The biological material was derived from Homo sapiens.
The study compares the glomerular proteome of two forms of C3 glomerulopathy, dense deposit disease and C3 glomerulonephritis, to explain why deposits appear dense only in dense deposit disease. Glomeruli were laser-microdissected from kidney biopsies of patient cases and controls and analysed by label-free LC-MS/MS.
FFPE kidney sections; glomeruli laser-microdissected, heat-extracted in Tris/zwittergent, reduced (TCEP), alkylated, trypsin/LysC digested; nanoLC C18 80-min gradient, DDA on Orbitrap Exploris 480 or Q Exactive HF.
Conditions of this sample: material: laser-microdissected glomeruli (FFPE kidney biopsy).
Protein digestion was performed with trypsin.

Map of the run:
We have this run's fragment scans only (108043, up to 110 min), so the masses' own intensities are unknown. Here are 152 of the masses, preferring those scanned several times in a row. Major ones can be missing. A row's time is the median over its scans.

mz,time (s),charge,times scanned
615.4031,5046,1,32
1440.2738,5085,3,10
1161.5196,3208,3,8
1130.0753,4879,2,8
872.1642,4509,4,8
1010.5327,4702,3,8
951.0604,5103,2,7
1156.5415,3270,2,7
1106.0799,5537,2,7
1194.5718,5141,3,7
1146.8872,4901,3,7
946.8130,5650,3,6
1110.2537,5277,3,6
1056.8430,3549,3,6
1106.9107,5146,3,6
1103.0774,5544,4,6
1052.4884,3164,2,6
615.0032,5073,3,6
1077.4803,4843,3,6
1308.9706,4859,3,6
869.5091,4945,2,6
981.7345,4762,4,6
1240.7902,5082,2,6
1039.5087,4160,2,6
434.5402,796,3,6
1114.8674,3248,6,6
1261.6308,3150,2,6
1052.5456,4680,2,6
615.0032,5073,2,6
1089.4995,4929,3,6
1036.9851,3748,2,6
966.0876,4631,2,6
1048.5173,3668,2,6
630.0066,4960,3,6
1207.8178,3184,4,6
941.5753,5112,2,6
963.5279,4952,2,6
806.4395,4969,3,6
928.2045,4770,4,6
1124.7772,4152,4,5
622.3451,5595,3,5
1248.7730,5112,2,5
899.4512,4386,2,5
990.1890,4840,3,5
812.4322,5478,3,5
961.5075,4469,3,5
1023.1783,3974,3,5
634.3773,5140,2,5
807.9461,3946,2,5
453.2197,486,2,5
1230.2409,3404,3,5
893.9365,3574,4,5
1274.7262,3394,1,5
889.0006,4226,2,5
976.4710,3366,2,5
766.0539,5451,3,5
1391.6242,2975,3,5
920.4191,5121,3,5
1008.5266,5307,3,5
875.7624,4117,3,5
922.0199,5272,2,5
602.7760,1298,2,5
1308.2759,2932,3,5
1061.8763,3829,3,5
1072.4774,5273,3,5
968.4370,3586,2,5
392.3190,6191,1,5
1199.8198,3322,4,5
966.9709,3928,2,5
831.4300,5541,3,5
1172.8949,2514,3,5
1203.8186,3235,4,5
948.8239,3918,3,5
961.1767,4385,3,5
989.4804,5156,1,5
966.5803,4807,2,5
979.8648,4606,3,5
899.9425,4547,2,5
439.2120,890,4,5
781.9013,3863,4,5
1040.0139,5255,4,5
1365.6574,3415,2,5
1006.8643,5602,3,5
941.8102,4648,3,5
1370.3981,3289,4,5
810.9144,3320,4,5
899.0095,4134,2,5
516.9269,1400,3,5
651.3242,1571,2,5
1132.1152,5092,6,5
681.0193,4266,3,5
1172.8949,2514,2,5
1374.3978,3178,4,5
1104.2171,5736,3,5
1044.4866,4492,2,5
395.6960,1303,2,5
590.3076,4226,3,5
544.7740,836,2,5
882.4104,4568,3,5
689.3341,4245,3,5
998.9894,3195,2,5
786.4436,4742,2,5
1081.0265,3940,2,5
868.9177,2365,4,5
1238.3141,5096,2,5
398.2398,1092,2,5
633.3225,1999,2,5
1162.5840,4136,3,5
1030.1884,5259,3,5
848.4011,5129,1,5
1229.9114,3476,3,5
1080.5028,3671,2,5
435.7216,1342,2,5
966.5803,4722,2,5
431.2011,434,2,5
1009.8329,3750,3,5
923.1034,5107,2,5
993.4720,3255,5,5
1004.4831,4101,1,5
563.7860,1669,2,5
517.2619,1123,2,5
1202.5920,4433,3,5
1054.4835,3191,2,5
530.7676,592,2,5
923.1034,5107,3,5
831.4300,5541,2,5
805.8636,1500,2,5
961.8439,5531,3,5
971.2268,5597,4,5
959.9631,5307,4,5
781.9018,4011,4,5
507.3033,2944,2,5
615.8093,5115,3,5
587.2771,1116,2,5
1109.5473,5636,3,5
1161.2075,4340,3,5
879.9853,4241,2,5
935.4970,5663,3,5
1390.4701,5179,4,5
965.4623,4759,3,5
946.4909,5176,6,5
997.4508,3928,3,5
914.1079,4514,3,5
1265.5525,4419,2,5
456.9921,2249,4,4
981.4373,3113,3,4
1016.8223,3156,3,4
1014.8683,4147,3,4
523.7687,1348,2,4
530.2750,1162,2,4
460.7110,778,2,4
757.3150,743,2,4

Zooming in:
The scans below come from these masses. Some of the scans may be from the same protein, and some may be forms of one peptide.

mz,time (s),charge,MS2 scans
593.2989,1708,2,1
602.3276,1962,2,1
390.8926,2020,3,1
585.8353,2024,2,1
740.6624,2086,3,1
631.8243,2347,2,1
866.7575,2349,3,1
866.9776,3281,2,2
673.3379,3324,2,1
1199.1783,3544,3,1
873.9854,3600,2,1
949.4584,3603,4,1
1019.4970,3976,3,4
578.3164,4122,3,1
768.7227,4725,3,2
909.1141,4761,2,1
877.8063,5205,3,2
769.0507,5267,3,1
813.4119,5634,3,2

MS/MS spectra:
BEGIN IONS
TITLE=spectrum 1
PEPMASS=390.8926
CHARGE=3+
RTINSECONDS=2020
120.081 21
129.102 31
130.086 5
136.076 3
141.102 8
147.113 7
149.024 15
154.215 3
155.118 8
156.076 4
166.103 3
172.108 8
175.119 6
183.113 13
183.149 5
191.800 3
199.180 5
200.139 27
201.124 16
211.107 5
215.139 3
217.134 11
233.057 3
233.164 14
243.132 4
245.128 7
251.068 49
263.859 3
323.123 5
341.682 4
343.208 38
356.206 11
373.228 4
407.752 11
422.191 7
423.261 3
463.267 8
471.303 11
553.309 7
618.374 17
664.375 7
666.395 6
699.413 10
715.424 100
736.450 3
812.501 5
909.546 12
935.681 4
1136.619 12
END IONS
Ions assigned: y1 +R at 175.12, y3 +PA at 343.21, y3++ at 172.11, y4 +K at 471.30, y5 +F at 618.37, y6 +P at 715.42, y7++ +V at 407.75, b8++ at 463.27, b2-NH3 at 211.11, a2 at 200.14, int. PF-CO at 217.13, int. PF at 245.13, imm(F) at 120.08
Top hit: NIEVPFKPAR
Probability: 0.99

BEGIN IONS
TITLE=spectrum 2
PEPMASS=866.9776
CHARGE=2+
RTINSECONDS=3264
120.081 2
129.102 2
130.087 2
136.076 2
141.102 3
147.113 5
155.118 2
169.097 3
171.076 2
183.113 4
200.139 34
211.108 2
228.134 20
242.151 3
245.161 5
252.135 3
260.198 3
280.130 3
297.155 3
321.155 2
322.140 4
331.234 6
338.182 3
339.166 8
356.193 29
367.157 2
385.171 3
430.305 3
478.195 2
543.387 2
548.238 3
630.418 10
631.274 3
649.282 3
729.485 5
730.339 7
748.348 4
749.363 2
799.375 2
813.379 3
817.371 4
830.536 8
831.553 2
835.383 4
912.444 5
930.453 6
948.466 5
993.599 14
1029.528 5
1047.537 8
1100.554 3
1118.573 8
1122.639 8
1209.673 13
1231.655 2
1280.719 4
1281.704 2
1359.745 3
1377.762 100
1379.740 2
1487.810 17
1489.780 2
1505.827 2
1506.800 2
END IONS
Ions assigned: y1 +K at 147.11, y2 +I at 260.20, y3 +A at 331.23, y4 +V at 430.31, y5 +L at 543.39, y6 +S at 630.42, y7 +V at 729.49, y8 +T at 830.54, y9 +Y at 993.60, y10 +E at 1122.64, y11 +S at 1209.67, y12 +A at 1280.72, y13 +P at 1377.76, y14 +Q at 1505.83, b2 +NL at 228.13, b3 +Q at 356.19, y1-H2O at 129.10, y1-NH3 at 130.09, y13-H2O at 1359.75, y14-H2O at 1487.81, b2-NH3 at 211.11, b3-H2O at 338.18, b3-NH3 at 339.17, a2 at 200.14, int. PA-CO at 141.10, int. PA at 169.10, int. LQ at 242.15, int. QPA at 297.16, int. PASE at 385.17, int. PASEY at 548.24, int. PASEYT at 649.28, imm(Y) at 136.08
Top hit: NLQPASEYTVSLVAIK
Probability: 0.99

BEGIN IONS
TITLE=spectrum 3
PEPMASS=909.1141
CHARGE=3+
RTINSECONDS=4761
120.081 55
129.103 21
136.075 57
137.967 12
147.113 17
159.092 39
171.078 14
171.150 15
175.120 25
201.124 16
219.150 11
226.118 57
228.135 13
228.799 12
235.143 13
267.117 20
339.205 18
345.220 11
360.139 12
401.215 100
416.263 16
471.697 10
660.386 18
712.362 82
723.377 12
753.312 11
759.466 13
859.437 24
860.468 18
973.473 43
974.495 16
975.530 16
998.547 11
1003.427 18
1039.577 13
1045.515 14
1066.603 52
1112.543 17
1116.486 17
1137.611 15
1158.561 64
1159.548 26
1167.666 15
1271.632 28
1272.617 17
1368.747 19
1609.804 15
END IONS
Ions assigned: y1 +R at 175.12, y3 +PQ[+0.9840] at 401.22, y6 +PVD at 712.36, y7 +F at 859.44, y8 +N at 973.47, y10 +NA at 1158.56, y11 +I at 1271.63, y14 +PQL at 1609.80, b8 at 1003.43, b9 +L at 1116.49, a2 at 267.12, int. VT at 201.12, int. PQ at 226.12, int. IN at 228.14, int. LPQ at 339.21, int. TEE at 360.14, imm(F) at 120.08, imm(Y) at 136.08
Top hit: MYSYVTEELPQLINANFPVDPQ[+0.9840]R
Probability: 0.90

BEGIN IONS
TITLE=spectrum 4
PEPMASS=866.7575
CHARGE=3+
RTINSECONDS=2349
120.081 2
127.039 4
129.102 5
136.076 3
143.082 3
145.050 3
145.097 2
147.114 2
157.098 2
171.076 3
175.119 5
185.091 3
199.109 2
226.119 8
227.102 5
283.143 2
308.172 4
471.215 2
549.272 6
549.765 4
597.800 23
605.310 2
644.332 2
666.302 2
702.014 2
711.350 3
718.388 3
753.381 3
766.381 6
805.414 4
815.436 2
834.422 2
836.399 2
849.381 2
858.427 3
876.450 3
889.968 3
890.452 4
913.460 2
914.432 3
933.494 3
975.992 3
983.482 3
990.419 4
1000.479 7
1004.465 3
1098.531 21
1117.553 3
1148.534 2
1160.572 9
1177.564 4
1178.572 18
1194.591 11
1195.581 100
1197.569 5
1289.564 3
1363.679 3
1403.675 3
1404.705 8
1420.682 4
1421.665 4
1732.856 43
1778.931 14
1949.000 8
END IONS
Ions assigned: y1 +R at 175.12, y6 at 766.38, y7 +F at 913.46, y8 +S at 1000.48, y9++ +P at 549.27, y10 +P at 1194.59, y10++ at 597.80, y12 +PQ[+0.9840] at 1420.68, b3 +LGH at 308.17, b6 +PEA at 605.31, b7 +L at 718.39, b8 +S at 805.41, b9 +A at 876.45, b10 +G at 933.49, b13 +TGS at 1178.57, b23++ at 1148.53, y10-NH3 at 1177.56, y12-NH3 at 1403.68, b13-H2O at 1160.57, imm(F) at 120.08, imm(Y) at 136.08
Top hit: LGHPEALSAGTGSPQ[+0.9840]PPSFTYAQQR
Probability: 0.40

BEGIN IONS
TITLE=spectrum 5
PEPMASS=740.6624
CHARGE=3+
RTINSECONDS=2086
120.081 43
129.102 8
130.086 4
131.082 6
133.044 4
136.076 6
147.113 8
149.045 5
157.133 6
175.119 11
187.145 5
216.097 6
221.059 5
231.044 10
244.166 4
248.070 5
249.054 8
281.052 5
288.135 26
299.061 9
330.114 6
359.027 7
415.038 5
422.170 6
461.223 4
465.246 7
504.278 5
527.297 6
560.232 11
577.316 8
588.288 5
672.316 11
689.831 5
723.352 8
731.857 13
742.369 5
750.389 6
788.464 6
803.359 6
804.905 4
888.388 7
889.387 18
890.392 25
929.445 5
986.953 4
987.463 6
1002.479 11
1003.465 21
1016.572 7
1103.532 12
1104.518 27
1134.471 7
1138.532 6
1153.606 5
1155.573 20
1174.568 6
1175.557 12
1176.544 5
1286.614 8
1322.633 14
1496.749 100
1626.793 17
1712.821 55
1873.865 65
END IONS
Ions assigned: nothing assigned
Top hit: no reliable match

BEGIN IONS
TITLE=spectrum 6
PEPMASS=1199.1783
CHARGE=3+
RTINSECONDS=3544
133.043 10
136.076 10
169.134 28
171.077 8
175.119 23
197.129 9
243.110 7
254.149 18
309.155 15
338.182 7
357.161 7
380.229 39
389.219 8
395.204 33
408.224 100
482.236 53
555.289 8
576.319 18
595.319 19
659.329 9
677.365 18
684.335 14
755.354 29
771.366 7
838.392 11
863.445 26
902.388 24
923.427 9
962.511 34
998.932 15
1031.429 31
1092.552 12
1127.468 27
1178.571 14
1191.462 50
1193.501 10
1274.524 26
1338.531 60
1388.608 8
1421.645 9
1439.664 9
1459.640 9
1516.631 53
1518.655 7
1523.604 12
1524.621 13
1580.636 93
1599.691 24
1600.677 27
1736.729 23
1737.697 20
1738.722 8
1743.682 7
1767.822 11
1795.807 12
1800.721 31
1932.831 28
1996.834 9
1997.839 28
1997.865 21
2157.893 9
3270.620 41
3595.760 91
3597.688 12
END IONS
Ions assigned: nothing assigned
Top hit: no peptide assigned

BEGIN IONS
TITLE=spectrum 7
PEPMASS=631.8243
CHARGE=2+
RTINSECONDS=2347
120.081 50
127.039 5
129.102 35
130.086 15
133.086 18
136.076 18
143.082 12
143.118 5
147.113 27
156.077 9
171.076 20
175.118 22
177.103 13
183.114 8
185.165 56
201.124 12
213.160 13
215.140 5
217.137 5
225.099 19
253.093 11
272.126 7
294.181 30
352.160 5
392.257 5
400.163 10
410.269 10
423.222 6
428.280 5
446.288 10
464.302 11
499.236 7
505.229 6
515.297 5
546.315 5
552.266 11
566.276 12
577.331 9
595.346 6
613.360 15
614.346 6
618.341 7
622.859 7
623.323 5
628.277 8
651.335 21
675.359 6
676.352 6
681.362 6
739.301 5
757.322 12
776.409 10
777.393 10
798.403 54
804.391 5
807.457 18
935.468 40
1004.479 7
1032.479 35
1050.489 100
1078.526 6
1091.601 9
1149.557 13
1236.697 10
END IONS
Ions assigned: y1 +K at 147.11, y2 +F at 294.18, y3 +E at 423.22, y4 +E at 552.27, y5 +V at 651.34, y6 +F at 798.40, y7 +H at 935.47, y8 +N[+0.9840] at 1050.49, y9 +V at 1149.56, b2 +LV at 213.16, y1-H2O at 129.10, y1-NH3 at 130.09, y8-H2O at 1032.48, y9-H2O++ at 566.28, a2 at 185.17, int. N[+0.9840]H-CO at 225.10, int. N[+0.9840]H at 253.09, int. VN[+0.9840]H at 352.16, int. N[+0.9840]HF at 400.16, int. FVEE at 505.23, imm(F) at 120.08
Top hit: LVN[+0.9840]HFVEEFK
Probability: 0.99

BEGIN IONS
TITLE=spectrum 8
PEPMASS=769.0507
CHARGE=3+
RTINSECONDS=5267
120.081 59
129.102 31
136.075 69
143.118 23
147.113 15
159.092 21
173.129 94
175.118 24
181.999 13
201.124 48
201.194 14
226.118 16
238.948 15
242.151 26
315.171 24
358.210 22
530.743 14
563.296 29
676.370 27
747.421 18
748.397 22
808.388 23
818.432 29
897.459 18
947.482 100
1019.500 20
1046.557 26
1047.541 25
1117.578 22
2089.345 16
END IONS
Ions assigned: y1 +K at 147.11, y5 at 563.30, y6 +I at 676.37, y7 +A at 747.42, y8 +A at 818.43, y9 +Q[+0.9840] at 947.48, y10 +V at 1046.56, y11 +A at 1117.58, b2 +SI at 201.12, b3 +N at 315.17, y1-H2O at 129.10, b8-H2O at 808.39, a2 at 173.13, int. AVA at 242.15, imm(Y) at 136.08
Top hit: SINPDEAVAYGAAVQ[+0.9840]AAILMGDK
Probability: 0.90

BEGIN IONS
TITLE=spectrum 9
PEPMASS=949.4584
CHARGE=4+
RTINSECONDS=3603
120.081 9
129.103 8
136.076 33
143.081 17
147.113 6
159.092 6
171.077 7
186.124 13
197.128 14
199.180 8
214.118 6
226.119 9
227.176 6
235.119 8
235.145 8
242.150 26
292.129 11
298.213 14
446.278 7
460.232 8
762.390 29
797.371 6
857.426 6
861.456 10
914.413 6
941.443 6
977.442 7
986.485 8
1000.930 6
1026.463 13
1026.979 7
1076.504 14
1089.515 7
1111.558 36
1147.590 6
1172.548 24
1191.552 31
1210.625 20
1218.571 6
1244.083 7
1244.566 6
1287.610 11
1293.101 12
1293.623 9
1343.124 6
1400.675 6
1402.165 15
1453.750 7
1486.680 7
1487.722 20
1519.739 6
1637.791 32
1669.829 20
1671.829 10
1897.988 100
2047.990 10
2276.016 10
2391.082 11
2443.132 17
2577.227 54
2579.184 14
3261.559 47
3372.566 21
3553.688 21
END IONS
Ions assigned: y1 +K at 147.11, y3 +WL at 446.28, y6 +GMQ at 762.39, y7 +V at 861.46, y9 +YS at 1111.56, y10 +V at 1210.63, y13 +SGV at 1453.75, y15 +TD at 1669.83, y23 at 2577.23, y25++ +PQ[+0.9840] at 1402.17, y31 at 3553.69, b2 +AA at 143.08, b3 +V at 242.15, b11 at 1218.57, b24++ at 1293.10, y1-H2O at 129.10, y18-H2O at 2047.99, y30-H2O at 3372.57, int. PQPH at 460.23, imm(Y) at 136.08, imm(W) at 159.09
Top hit: AAVYQPQPHPQ[+0.9840]PPPYGHC[+57.0215]VTDSGVVYSVGMQWLK
Probability: 0.70
Competing matches: AAVYQ[+0.9840]PQPHPQPPPYGHC[+57.0215]VTDSGVVYSVGMQWLK 0.10; AAVYQPQ[+0.9840]PHPQPPPYGHC[+57.0215]VTDSGVVYSVGMQWLK 0.10
Localization is not certain.

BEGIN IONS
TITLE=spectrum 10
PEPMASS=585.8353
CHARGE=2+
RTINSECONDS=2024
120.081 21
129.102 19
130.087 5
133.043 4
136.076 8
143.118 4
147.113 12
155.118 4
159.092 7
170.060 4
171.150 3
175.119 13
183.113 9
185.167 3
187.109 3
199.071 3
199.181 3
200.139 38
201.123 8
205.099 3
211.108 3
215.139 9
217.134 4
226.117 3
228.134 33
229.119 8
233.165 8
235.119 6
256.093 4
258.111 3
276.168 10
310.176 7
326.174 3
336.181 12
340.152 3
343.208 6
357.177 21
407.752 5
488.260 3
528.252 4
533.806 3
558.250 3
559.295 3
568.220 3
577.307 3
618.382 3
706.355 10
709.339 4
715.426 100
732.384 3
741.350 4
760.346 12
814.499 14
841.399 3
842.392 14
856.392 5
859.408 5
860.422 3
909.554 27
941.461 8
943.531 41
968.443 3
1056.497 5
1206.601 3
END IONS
The same neutral mass as scan 1, at another charge and at about the same time. The peaks in common include scan 1's y1, y3, y5, y6 and y7++.
Ions assigned: y1 +R at 175.12, y3 +PA at 343.21, y5 +FK at 618.38, y6 +P at 715.43, y7 +V at 814.50, y7++ at 407.75, y8 +E at 943.53, b2 +NI at 228.13, b3 +E at 357.18, b2-NH3 at 211.11, b3-NH3 at 340.15, a2 at 200.14, int. EV-CO at 201.12, int. EV at 229.12, int. EVP at 326.17, imm(F) at 120.08
Top hit: NIEVPFKPAR
Probability: 0.99

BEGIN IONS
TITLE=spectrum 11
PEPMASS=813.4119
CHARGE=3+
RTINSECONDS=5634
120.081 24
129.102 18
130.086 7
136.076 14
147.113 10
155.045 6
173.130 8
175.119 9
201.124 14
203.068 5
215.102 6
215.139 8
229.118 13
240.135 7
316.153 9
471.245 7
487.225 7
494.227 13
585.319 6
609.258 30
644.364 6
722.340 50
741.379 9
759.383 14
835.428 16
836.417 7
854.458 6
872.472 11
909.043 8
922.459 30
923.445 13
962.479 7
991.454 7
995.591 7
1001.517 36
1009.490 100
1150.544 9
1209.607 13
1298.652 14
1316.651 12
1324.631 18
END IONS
Ions assigned: y1 +K at 147.11, y4 +DMT at 494.23, y5 +D at 609.26, y6 +L at 722.34, y7 +L at 835.43, y8 +S at 922.46, y9 +S at 1009.49, y11 +SL at 1209.61, y12 +D at 1324.63, b6 at 644.36, b7 +D at 759.38, b8 +L at 872.47, b9 +E at 1001.52, b12 +IDS at 1316.65, y1-H2O at 129.10, y1-NH3 at 130.09, b2-H2O at 240.14, b7-H2O at 741.38, b8-H2O at 854.46, b12-H2O at 1298.65, int. SI-CO at 173.13, int. SI at 201.12, int. DS at 203.07, int. ID at 229.12, int. SID at 316.15, int. IDLE at 471.25
Top hit: EKVSSIDLEIDSLSSLLDDMTK
Probability: 0.99

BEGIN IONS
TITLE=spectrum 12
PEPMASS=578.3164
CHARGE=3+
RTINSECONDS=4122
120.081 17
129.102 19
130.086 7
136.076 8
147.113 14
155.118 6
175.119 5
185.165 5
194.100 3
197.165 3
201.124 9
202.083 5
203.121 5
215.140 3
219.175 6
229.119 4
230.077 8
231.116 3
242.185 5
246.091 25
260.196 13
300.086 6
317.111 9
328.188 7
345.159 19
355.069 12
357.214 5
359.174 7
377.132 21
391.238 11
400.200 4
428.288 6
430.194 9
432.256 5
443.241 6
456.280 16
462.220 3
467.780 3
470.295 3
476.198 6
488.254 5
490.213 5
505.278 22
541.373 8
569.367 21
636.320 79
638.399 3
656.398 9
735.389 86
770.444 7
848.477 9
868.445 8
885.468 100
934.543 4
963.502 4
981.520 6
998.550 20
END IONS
Ions assigned: y1 +K at 147.11, y2 +L at 260.20, y3 +M at 391.24, y4 +N at 505.28, y5 +M at 636.32, y6 +V at 735.39, y7 +L at 848.48, y8 +D at 963.50, b2 +KL at 242.19, b3 +D at 357.21, b4 +V at 456.28, b5 +L at 569.37, b6 +S at 656.40, b7 +N at 770.44, b8 +D at 885.47, b8++ at 443.24, b9 +L at 998.55, y1-H2O at 129.10, y1-NH3 at 130.09, y4-NH3 at 488.25, b8-NH3 at 868.45, b9-NH3 at 981.52, a4 at 428.29, a5 at 541.37, int. LS at 201.12, int. SN at 202.08, int. VM-CO at 203.12, int. LD at 229.12, int. ND at 230.08, int. VM at 231.12, int. MN at 246.09, int. SND at 317.11, int. LDV at 328.19, int. VMN at 345.16, int. NML at 359.17, int. MNM at 377.13, int. LSND at 430.19, int. VMNM at 476.20, int. MNML at 490.21
Top hit: KLDVLSNDLVMNMLK
Probability: 0.99

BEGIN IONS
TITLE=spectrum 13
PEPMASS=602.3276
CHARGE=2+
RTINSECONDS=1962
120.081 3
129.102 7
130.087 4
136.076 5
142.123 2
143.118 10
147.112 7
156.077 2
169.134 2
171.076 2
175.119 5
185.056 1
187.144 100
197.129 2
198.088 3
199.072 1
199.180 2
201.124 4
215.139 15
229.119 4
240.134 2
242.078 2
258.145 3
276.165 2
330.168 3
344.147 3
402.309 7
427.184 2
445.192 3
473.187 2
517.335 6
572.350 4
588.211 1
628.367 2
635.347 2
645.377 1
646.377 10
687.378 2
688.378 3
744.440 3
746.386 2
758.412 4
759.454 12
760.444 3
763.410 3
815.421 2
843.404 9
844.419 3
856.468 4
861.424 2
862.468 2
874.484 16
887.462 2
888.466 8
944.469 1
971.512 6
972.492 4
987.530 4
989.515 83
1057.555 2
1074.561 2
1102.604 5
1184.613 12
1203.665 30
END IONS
Ions assigned: y1 +K at 147.11, y4 +EKL at 517.34, y5 +E at 646.38, y6 +L at 759.45, b2 +DL at 229.12, b4 +SE at 445.19, b8 at 944.47, b9 +L at 1057.56, y1-H2O at 129.10, y1-NH3 at 130.09, y5-H2O at 628.37, b4-H2O at 427.18, a2 at 201.12
Top hit: DLSELEEKLK
Probability: 0.90

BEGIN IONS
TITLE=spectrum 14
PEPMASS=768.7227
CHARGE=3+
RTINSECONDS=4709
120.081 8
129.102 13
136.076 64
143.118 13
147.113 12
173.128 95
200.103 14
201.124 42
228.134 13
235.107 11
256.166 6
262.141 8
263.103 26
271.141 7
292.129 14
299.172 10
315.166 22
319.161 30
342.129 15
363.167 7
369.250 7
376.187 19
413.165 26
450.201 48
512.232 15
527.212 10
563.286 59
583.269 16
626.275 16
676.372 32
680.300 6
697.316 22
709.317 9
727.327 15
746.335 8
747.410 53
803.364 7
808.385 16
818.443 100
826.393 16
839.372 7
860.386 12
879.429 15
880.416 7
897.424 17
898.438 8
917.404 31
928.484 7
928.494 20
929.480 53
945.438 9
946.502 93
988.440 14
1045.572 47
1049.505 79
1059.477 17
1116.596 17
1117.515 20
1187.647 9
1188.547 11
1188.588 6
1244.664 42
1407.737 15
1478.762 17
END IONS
Against scan 8, the neutral mass is about 0.98 Da lighter. Recurring here: scan 8's b2, b3, y1, y5, y6, y7 and y8. Shifted by that mass: scan 8's y9 to 946.50, y10 to 1045.57.
Ions assigned: y1 +K at 147.11, y2 +D at 262.14, y3 +G at 319.16, y4 +M at 450.20, y5 +L at 563.29, y6 +I at 676.37, y7 +A at 747.41, y8 +A at 818.44, y9 +Q at 946.50, y10 +V at 1045.57, y12 +AA at 1187.65, y13 +G at 1244.66, y14 +Y at 1407.74, y15 +A at 1478.76, b2 +SI at 201.12, b3 +N at 315.17, b7 at 727.33, b8 +V at 826.39, b9 +A at 897.42, b11 +YG at 1117.52, b12 +A at 1188.55, y1-H2O at 129.10, y9-H2O at 928.49, y9-NH3 at 929.48, b7-H2O at 709.32, b8-H2O at 808.39, b9-H2O at 879.43, a2 at 173.13, int. QA at 200.10, int. IN at 228.13, int. AY at 235.11, int. AAI at 256.17, int. QAA at 271.14, int. AYG at 292.13, int. AVQ at 299.17, int. PDE at 342.13, int. AYGA at 363.17, int. AAIL at 369.25, int. PDEA at 413.17, int. PDEAV at 512.23, int. PDEAVA at 583.27, imm(Y) at 136.08
Top hit: SINPDEAVAYGAAVQAAILMGDK
Probability: 0.99

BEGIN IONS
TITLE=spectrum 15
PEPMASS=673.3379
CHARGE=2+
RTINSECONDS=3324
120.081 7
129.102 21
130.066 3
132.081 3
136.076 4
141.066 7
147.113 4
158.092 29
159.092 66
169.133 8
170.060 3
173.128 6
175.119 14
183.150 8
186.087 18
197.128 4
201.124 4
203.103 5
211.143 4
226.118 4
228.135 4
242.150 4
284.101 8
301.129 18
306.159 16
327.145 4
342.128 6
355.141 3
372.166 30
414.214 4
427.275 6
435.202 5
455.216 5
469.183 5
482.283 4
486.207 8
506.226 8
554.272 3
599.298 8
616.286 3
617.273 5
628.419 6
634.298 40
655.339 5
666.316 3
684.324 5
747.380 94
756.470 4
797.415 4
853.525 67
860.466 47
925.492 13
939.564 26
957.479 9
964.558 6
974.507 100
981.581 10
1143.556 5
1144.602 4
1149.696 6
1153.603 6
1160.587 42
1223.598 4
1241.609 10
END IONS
Ions assigned: y1 +R at 175.12, y2 +M at 306.16, y3 +E at 435.20, y5 +QA at 634.30, y6 +I at 747.38, y7 +I at 860.47, y8 +N at 974.51, y9 +W at 1160.59, b2 +NA at 186.09, b3 +W at 372.17, b4 +N at 486.21, b5 +I at 599.30, y5-H2O at 616.29, y5-NH3 at 617.27, y8-NH3 at 957.48, y9-NH3 at 1143.56, b3-NH3 at 355.14, b4-NH3 at 469.18, a2 at 158.09, int. NI at 228.14, int. IQ at 242.15, int. WN at 301.13, int. WNI at 414.21, imm(W) at 159.09
Top hit: NAWNIIQAEMR
Probability: 0.99
Further peaks fit a co-eluting peptide: LKPEDITQIQPQQLVLR, charge 3, m/z 673.73; its peaks: y6 at 756.47, y7 at 853.53, b8 at 925.49, y8 at 981.58

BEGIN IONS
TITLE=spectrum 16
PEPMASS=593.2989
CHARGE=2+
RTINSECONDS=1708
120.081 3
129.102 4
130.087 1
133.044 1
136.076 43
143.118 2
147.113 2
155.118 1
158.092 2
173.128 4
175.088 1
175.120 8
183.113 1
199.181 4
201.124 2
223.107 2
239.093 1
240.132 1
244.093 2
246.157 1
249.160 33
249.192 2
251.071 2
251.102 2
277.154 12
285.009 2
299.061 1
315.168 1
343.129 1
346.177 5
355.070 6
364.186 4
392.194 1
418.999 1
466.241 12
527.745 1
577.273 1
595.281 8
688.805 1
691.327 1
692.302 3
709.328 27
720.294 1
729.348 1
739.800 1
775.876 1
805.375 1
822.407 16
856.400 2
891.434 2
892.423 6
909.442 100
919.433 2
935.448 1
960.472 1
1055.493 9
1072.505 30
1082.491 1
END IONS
Ions assigned: y1 +R at 175.12, y2 +A at 246.16, y4 +GY at 466.24, y5 +E at 595.28, y6 +N at 709.33, y7 +L at 822.41, y8 +S at 909.44, y9 +Y at 1072.51, b2 +IY at 277.15, b3 +S at 364.19, y1-NH3 at 158.09, y3-NH3 at 392.19, y5-H2O at 577.27, y6-NH3 at 692.30, y7-NH3 at 805.38, y8-H2O at 891.43, y8-NH3 at 892.42, y9-NH3 at 1055.49, y9-H2O++ at 527.75, b3-H2O at 346.18, a2 at 249.16, int. SL-CO at 173.13, int. SL-H2O at 183.11, int. SL at 201.12, int. YS-CO at 223.11, int. NE at 244.09, int. YS at 251.10, int. SLN at 315.17, imm(Y) at 136.08
Top hit: IYSLNEGYAR
Probability: 0.99

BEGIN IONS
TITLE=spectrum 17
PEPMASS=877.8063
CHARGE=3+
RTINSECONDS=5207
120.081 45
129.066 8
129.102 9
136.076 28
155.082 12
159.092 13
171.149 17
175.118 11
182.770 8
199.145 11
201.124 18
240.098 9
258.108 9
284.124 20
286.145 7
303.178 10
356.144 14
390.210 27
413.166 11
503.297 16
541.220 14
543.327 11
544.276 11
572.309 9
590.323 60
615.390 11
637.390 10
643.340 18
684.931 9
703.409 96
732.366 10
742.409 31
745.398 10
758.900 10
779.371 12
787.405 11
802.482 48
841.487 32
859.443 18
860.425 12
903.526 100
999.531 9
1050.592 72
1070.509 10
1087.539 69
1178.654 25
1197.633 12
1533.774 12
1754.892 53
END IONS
Ions assigned: y1 +R at 175.12, y3 +AG at 303.18, y4 +S at 390.21, y5 +L at 503.30, y6 +S at 590.32, y7 +L at 703.41, y8 +V at 802.48, y9 +T at 903.53, y10 +F at 1050.59, y11 +Q at 1178.65, y14 +PEE at 1533.77, b2 +VV at 199.15, b7 at 742.41, b8 +V at 841.49, y6-H2O at 572.31, y14-NH3++ at 758.90, y15-NH3++ at 787.41, a2 at 171.15, int. AG at 129.07, int. GP at 155.08, int. SL at 201.12, int. EQ-H2O at 240.10, int. EQ at 258.11, int. GPE at 284.12, int. PEE at 356.14, int. GPEE at 413.17, imm(F) at 120.08
Top hit: VVFGPELVSLGPEEQFTVLSLSAGR
Probability: 0.99

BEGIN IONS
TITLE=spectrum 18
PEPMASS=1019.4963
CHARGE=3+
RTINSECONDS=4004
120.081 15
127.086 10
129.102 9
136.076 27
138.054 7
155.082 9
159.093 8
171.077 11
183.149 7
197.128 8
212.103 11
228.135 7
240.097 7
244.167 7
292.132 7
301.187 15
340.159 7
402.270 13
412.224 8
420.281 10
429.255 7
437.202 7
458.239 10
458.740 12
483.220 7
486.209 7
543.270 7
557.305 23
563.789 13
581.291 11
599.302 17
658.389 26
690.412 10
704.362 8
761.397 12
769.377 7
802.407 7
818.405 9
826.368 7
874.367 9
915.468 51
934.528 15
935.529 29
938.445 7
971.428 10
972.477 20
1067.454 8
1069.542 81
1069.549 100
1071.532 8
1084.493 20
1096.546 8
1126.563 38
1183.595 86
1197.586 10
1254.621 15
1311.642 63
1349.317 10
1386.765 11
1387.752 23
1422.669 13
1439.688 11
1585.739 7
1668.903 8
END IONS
Ions assigned: y2 +PK at 244.17, y3 +G at 301.19, y6 +GAQ at 557.31, y7 +F at 704.36, y8 +G at 761.40, y9 +G at 818.41, y10 +P at 915.47, y10++ at 458.24, y11 +G at 972.48, y12 +P at 1069.54, y13 +G at 1126.56, y13++ at 563.79, y14 +G at 1183.60, y15 +A at 1254.62, y16 +G at 1311.64, y17 +Q at 1439.69, b5 at 599.30, b7 +C[+57.0215]N[+0.9840] at 874.37, b8 +P at 971.43, b9 +I at 1084.49, b10 +I at 1197.59, y1-H2O at 129.10, y4-NH3 at 412.22, y17-NH3 at 1422.67, y18-NH3 at 1585.74, b5-H2O at 581.29, b9-NH3 at 1067.45, int. GP-CO at 127.09, int. GP at 155.08, int. GGP at 212.10, int. QV at 228.14, imm(F) at 120.08, imm(Y) at 136.08
Top hit: ELEQVC[+57.0215]N[+0.9840]PIISGLYQGAGGPGPGGFGAQGPK
Probability: 0.98

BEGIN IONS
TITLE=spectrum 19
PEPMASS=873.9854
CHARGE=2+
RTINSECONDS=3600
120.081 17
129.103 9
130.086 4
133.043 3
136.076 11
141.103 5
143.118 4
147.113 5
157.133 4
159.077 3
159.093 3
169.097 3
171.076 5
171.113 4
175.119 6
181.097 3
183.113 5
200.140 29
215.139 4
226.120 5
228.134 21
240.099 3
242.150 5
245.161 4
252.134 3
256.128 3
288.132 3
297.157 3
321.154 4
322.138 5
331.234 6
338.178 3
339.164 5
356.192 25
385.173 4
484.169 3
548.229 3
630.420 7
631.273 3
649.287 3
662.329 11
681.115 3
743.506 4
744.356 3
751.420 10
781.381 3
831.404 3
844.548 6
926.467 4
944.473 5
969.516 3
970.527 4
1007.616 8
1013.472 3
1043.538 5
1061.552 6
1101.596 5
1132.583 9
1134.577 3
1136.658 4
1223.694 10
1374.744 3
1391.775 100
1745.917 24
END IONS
Ions assigned: nothing assigned
Top hit: no reliable match

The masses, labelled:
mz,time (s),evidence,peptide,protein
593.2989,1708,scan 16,IYSLNEGYAR,FBP1
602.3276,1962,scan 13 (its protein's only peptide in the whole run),DLSELEEKLK,LCMT1 (rests on one peptide)
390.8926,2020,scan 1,NIEVPFKPAR,ACO1
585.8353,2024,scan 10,NIEVPFKPAR,ACO1
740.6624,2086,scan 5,unknown,-
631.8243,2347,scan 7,LVN[+0.9840]HFVEEFK,HSPA1A
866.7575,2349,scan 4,LGHPEALSAGTGSPQ[+0.9840]PPSFTYAQQR (only a guess),"ZYX, if the peptide is right"
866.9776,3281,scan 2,NLQPASEYTVSLVAIK,FN1
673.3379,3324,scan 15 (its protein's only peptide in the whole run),NAWNIIQAEMR,TSPAN9 (rests on one peptide)
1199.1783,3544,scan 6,unknown,-
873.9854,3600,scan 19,unknown,-
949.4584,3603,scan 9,AAVYQPQPHPQ[+0.9840]PPPYGHC[+57.0215]VTDSGVVYSVGMQWLK (site uncertain),FN1
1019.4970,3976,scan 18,ELEQVC[+57.0215]N[+0.9840]PIISGLYQGAGGPGPGGFGAQGPK,HSPA1A
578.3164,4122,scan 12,KLDVLSNDLVMNMLK,FBP1
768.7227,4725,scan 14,SINPDEAVAYGAAVQAAILMGDK,HSPA1A (or a close relative)
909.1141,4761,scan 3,MYSYVTEELPQLINANFPVDPQ[+0.9840]R,ESD
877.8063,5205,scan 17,VVFGPELVSLGPEEQFTVLSLSAGR,MVP
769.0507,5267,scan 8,SINPDEAVAYGAAVQ[+0.9840]AAILMGDK,HSPA1A (or a close relative)
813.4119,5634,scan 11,EKVSSIDLEIDSLSSLLDDMTK,ZYX

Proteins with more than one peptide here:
- Scans 2 and 9: 2 peptides of Fibronectin (FN1, P02751). These scans cover residues 291-324 and 1055-1070 of its 2477 residues.
- Scans 7, 8, 14 and 18: 3 peptides of Heat shock 70 kDa protein 1A (HSPA1A, P0DMV8). These scans cover residues 237-246, 362-384 and 598-628 of its 641 residues. 1 of the peptides could also come from a close relative.
- Scans 12 and 16: 2 peptides of Fructose-1,6-bisphosphatase 1 (FBP1, P09467). These scans cover residues 73-87 and 209-218 of its 338 residues.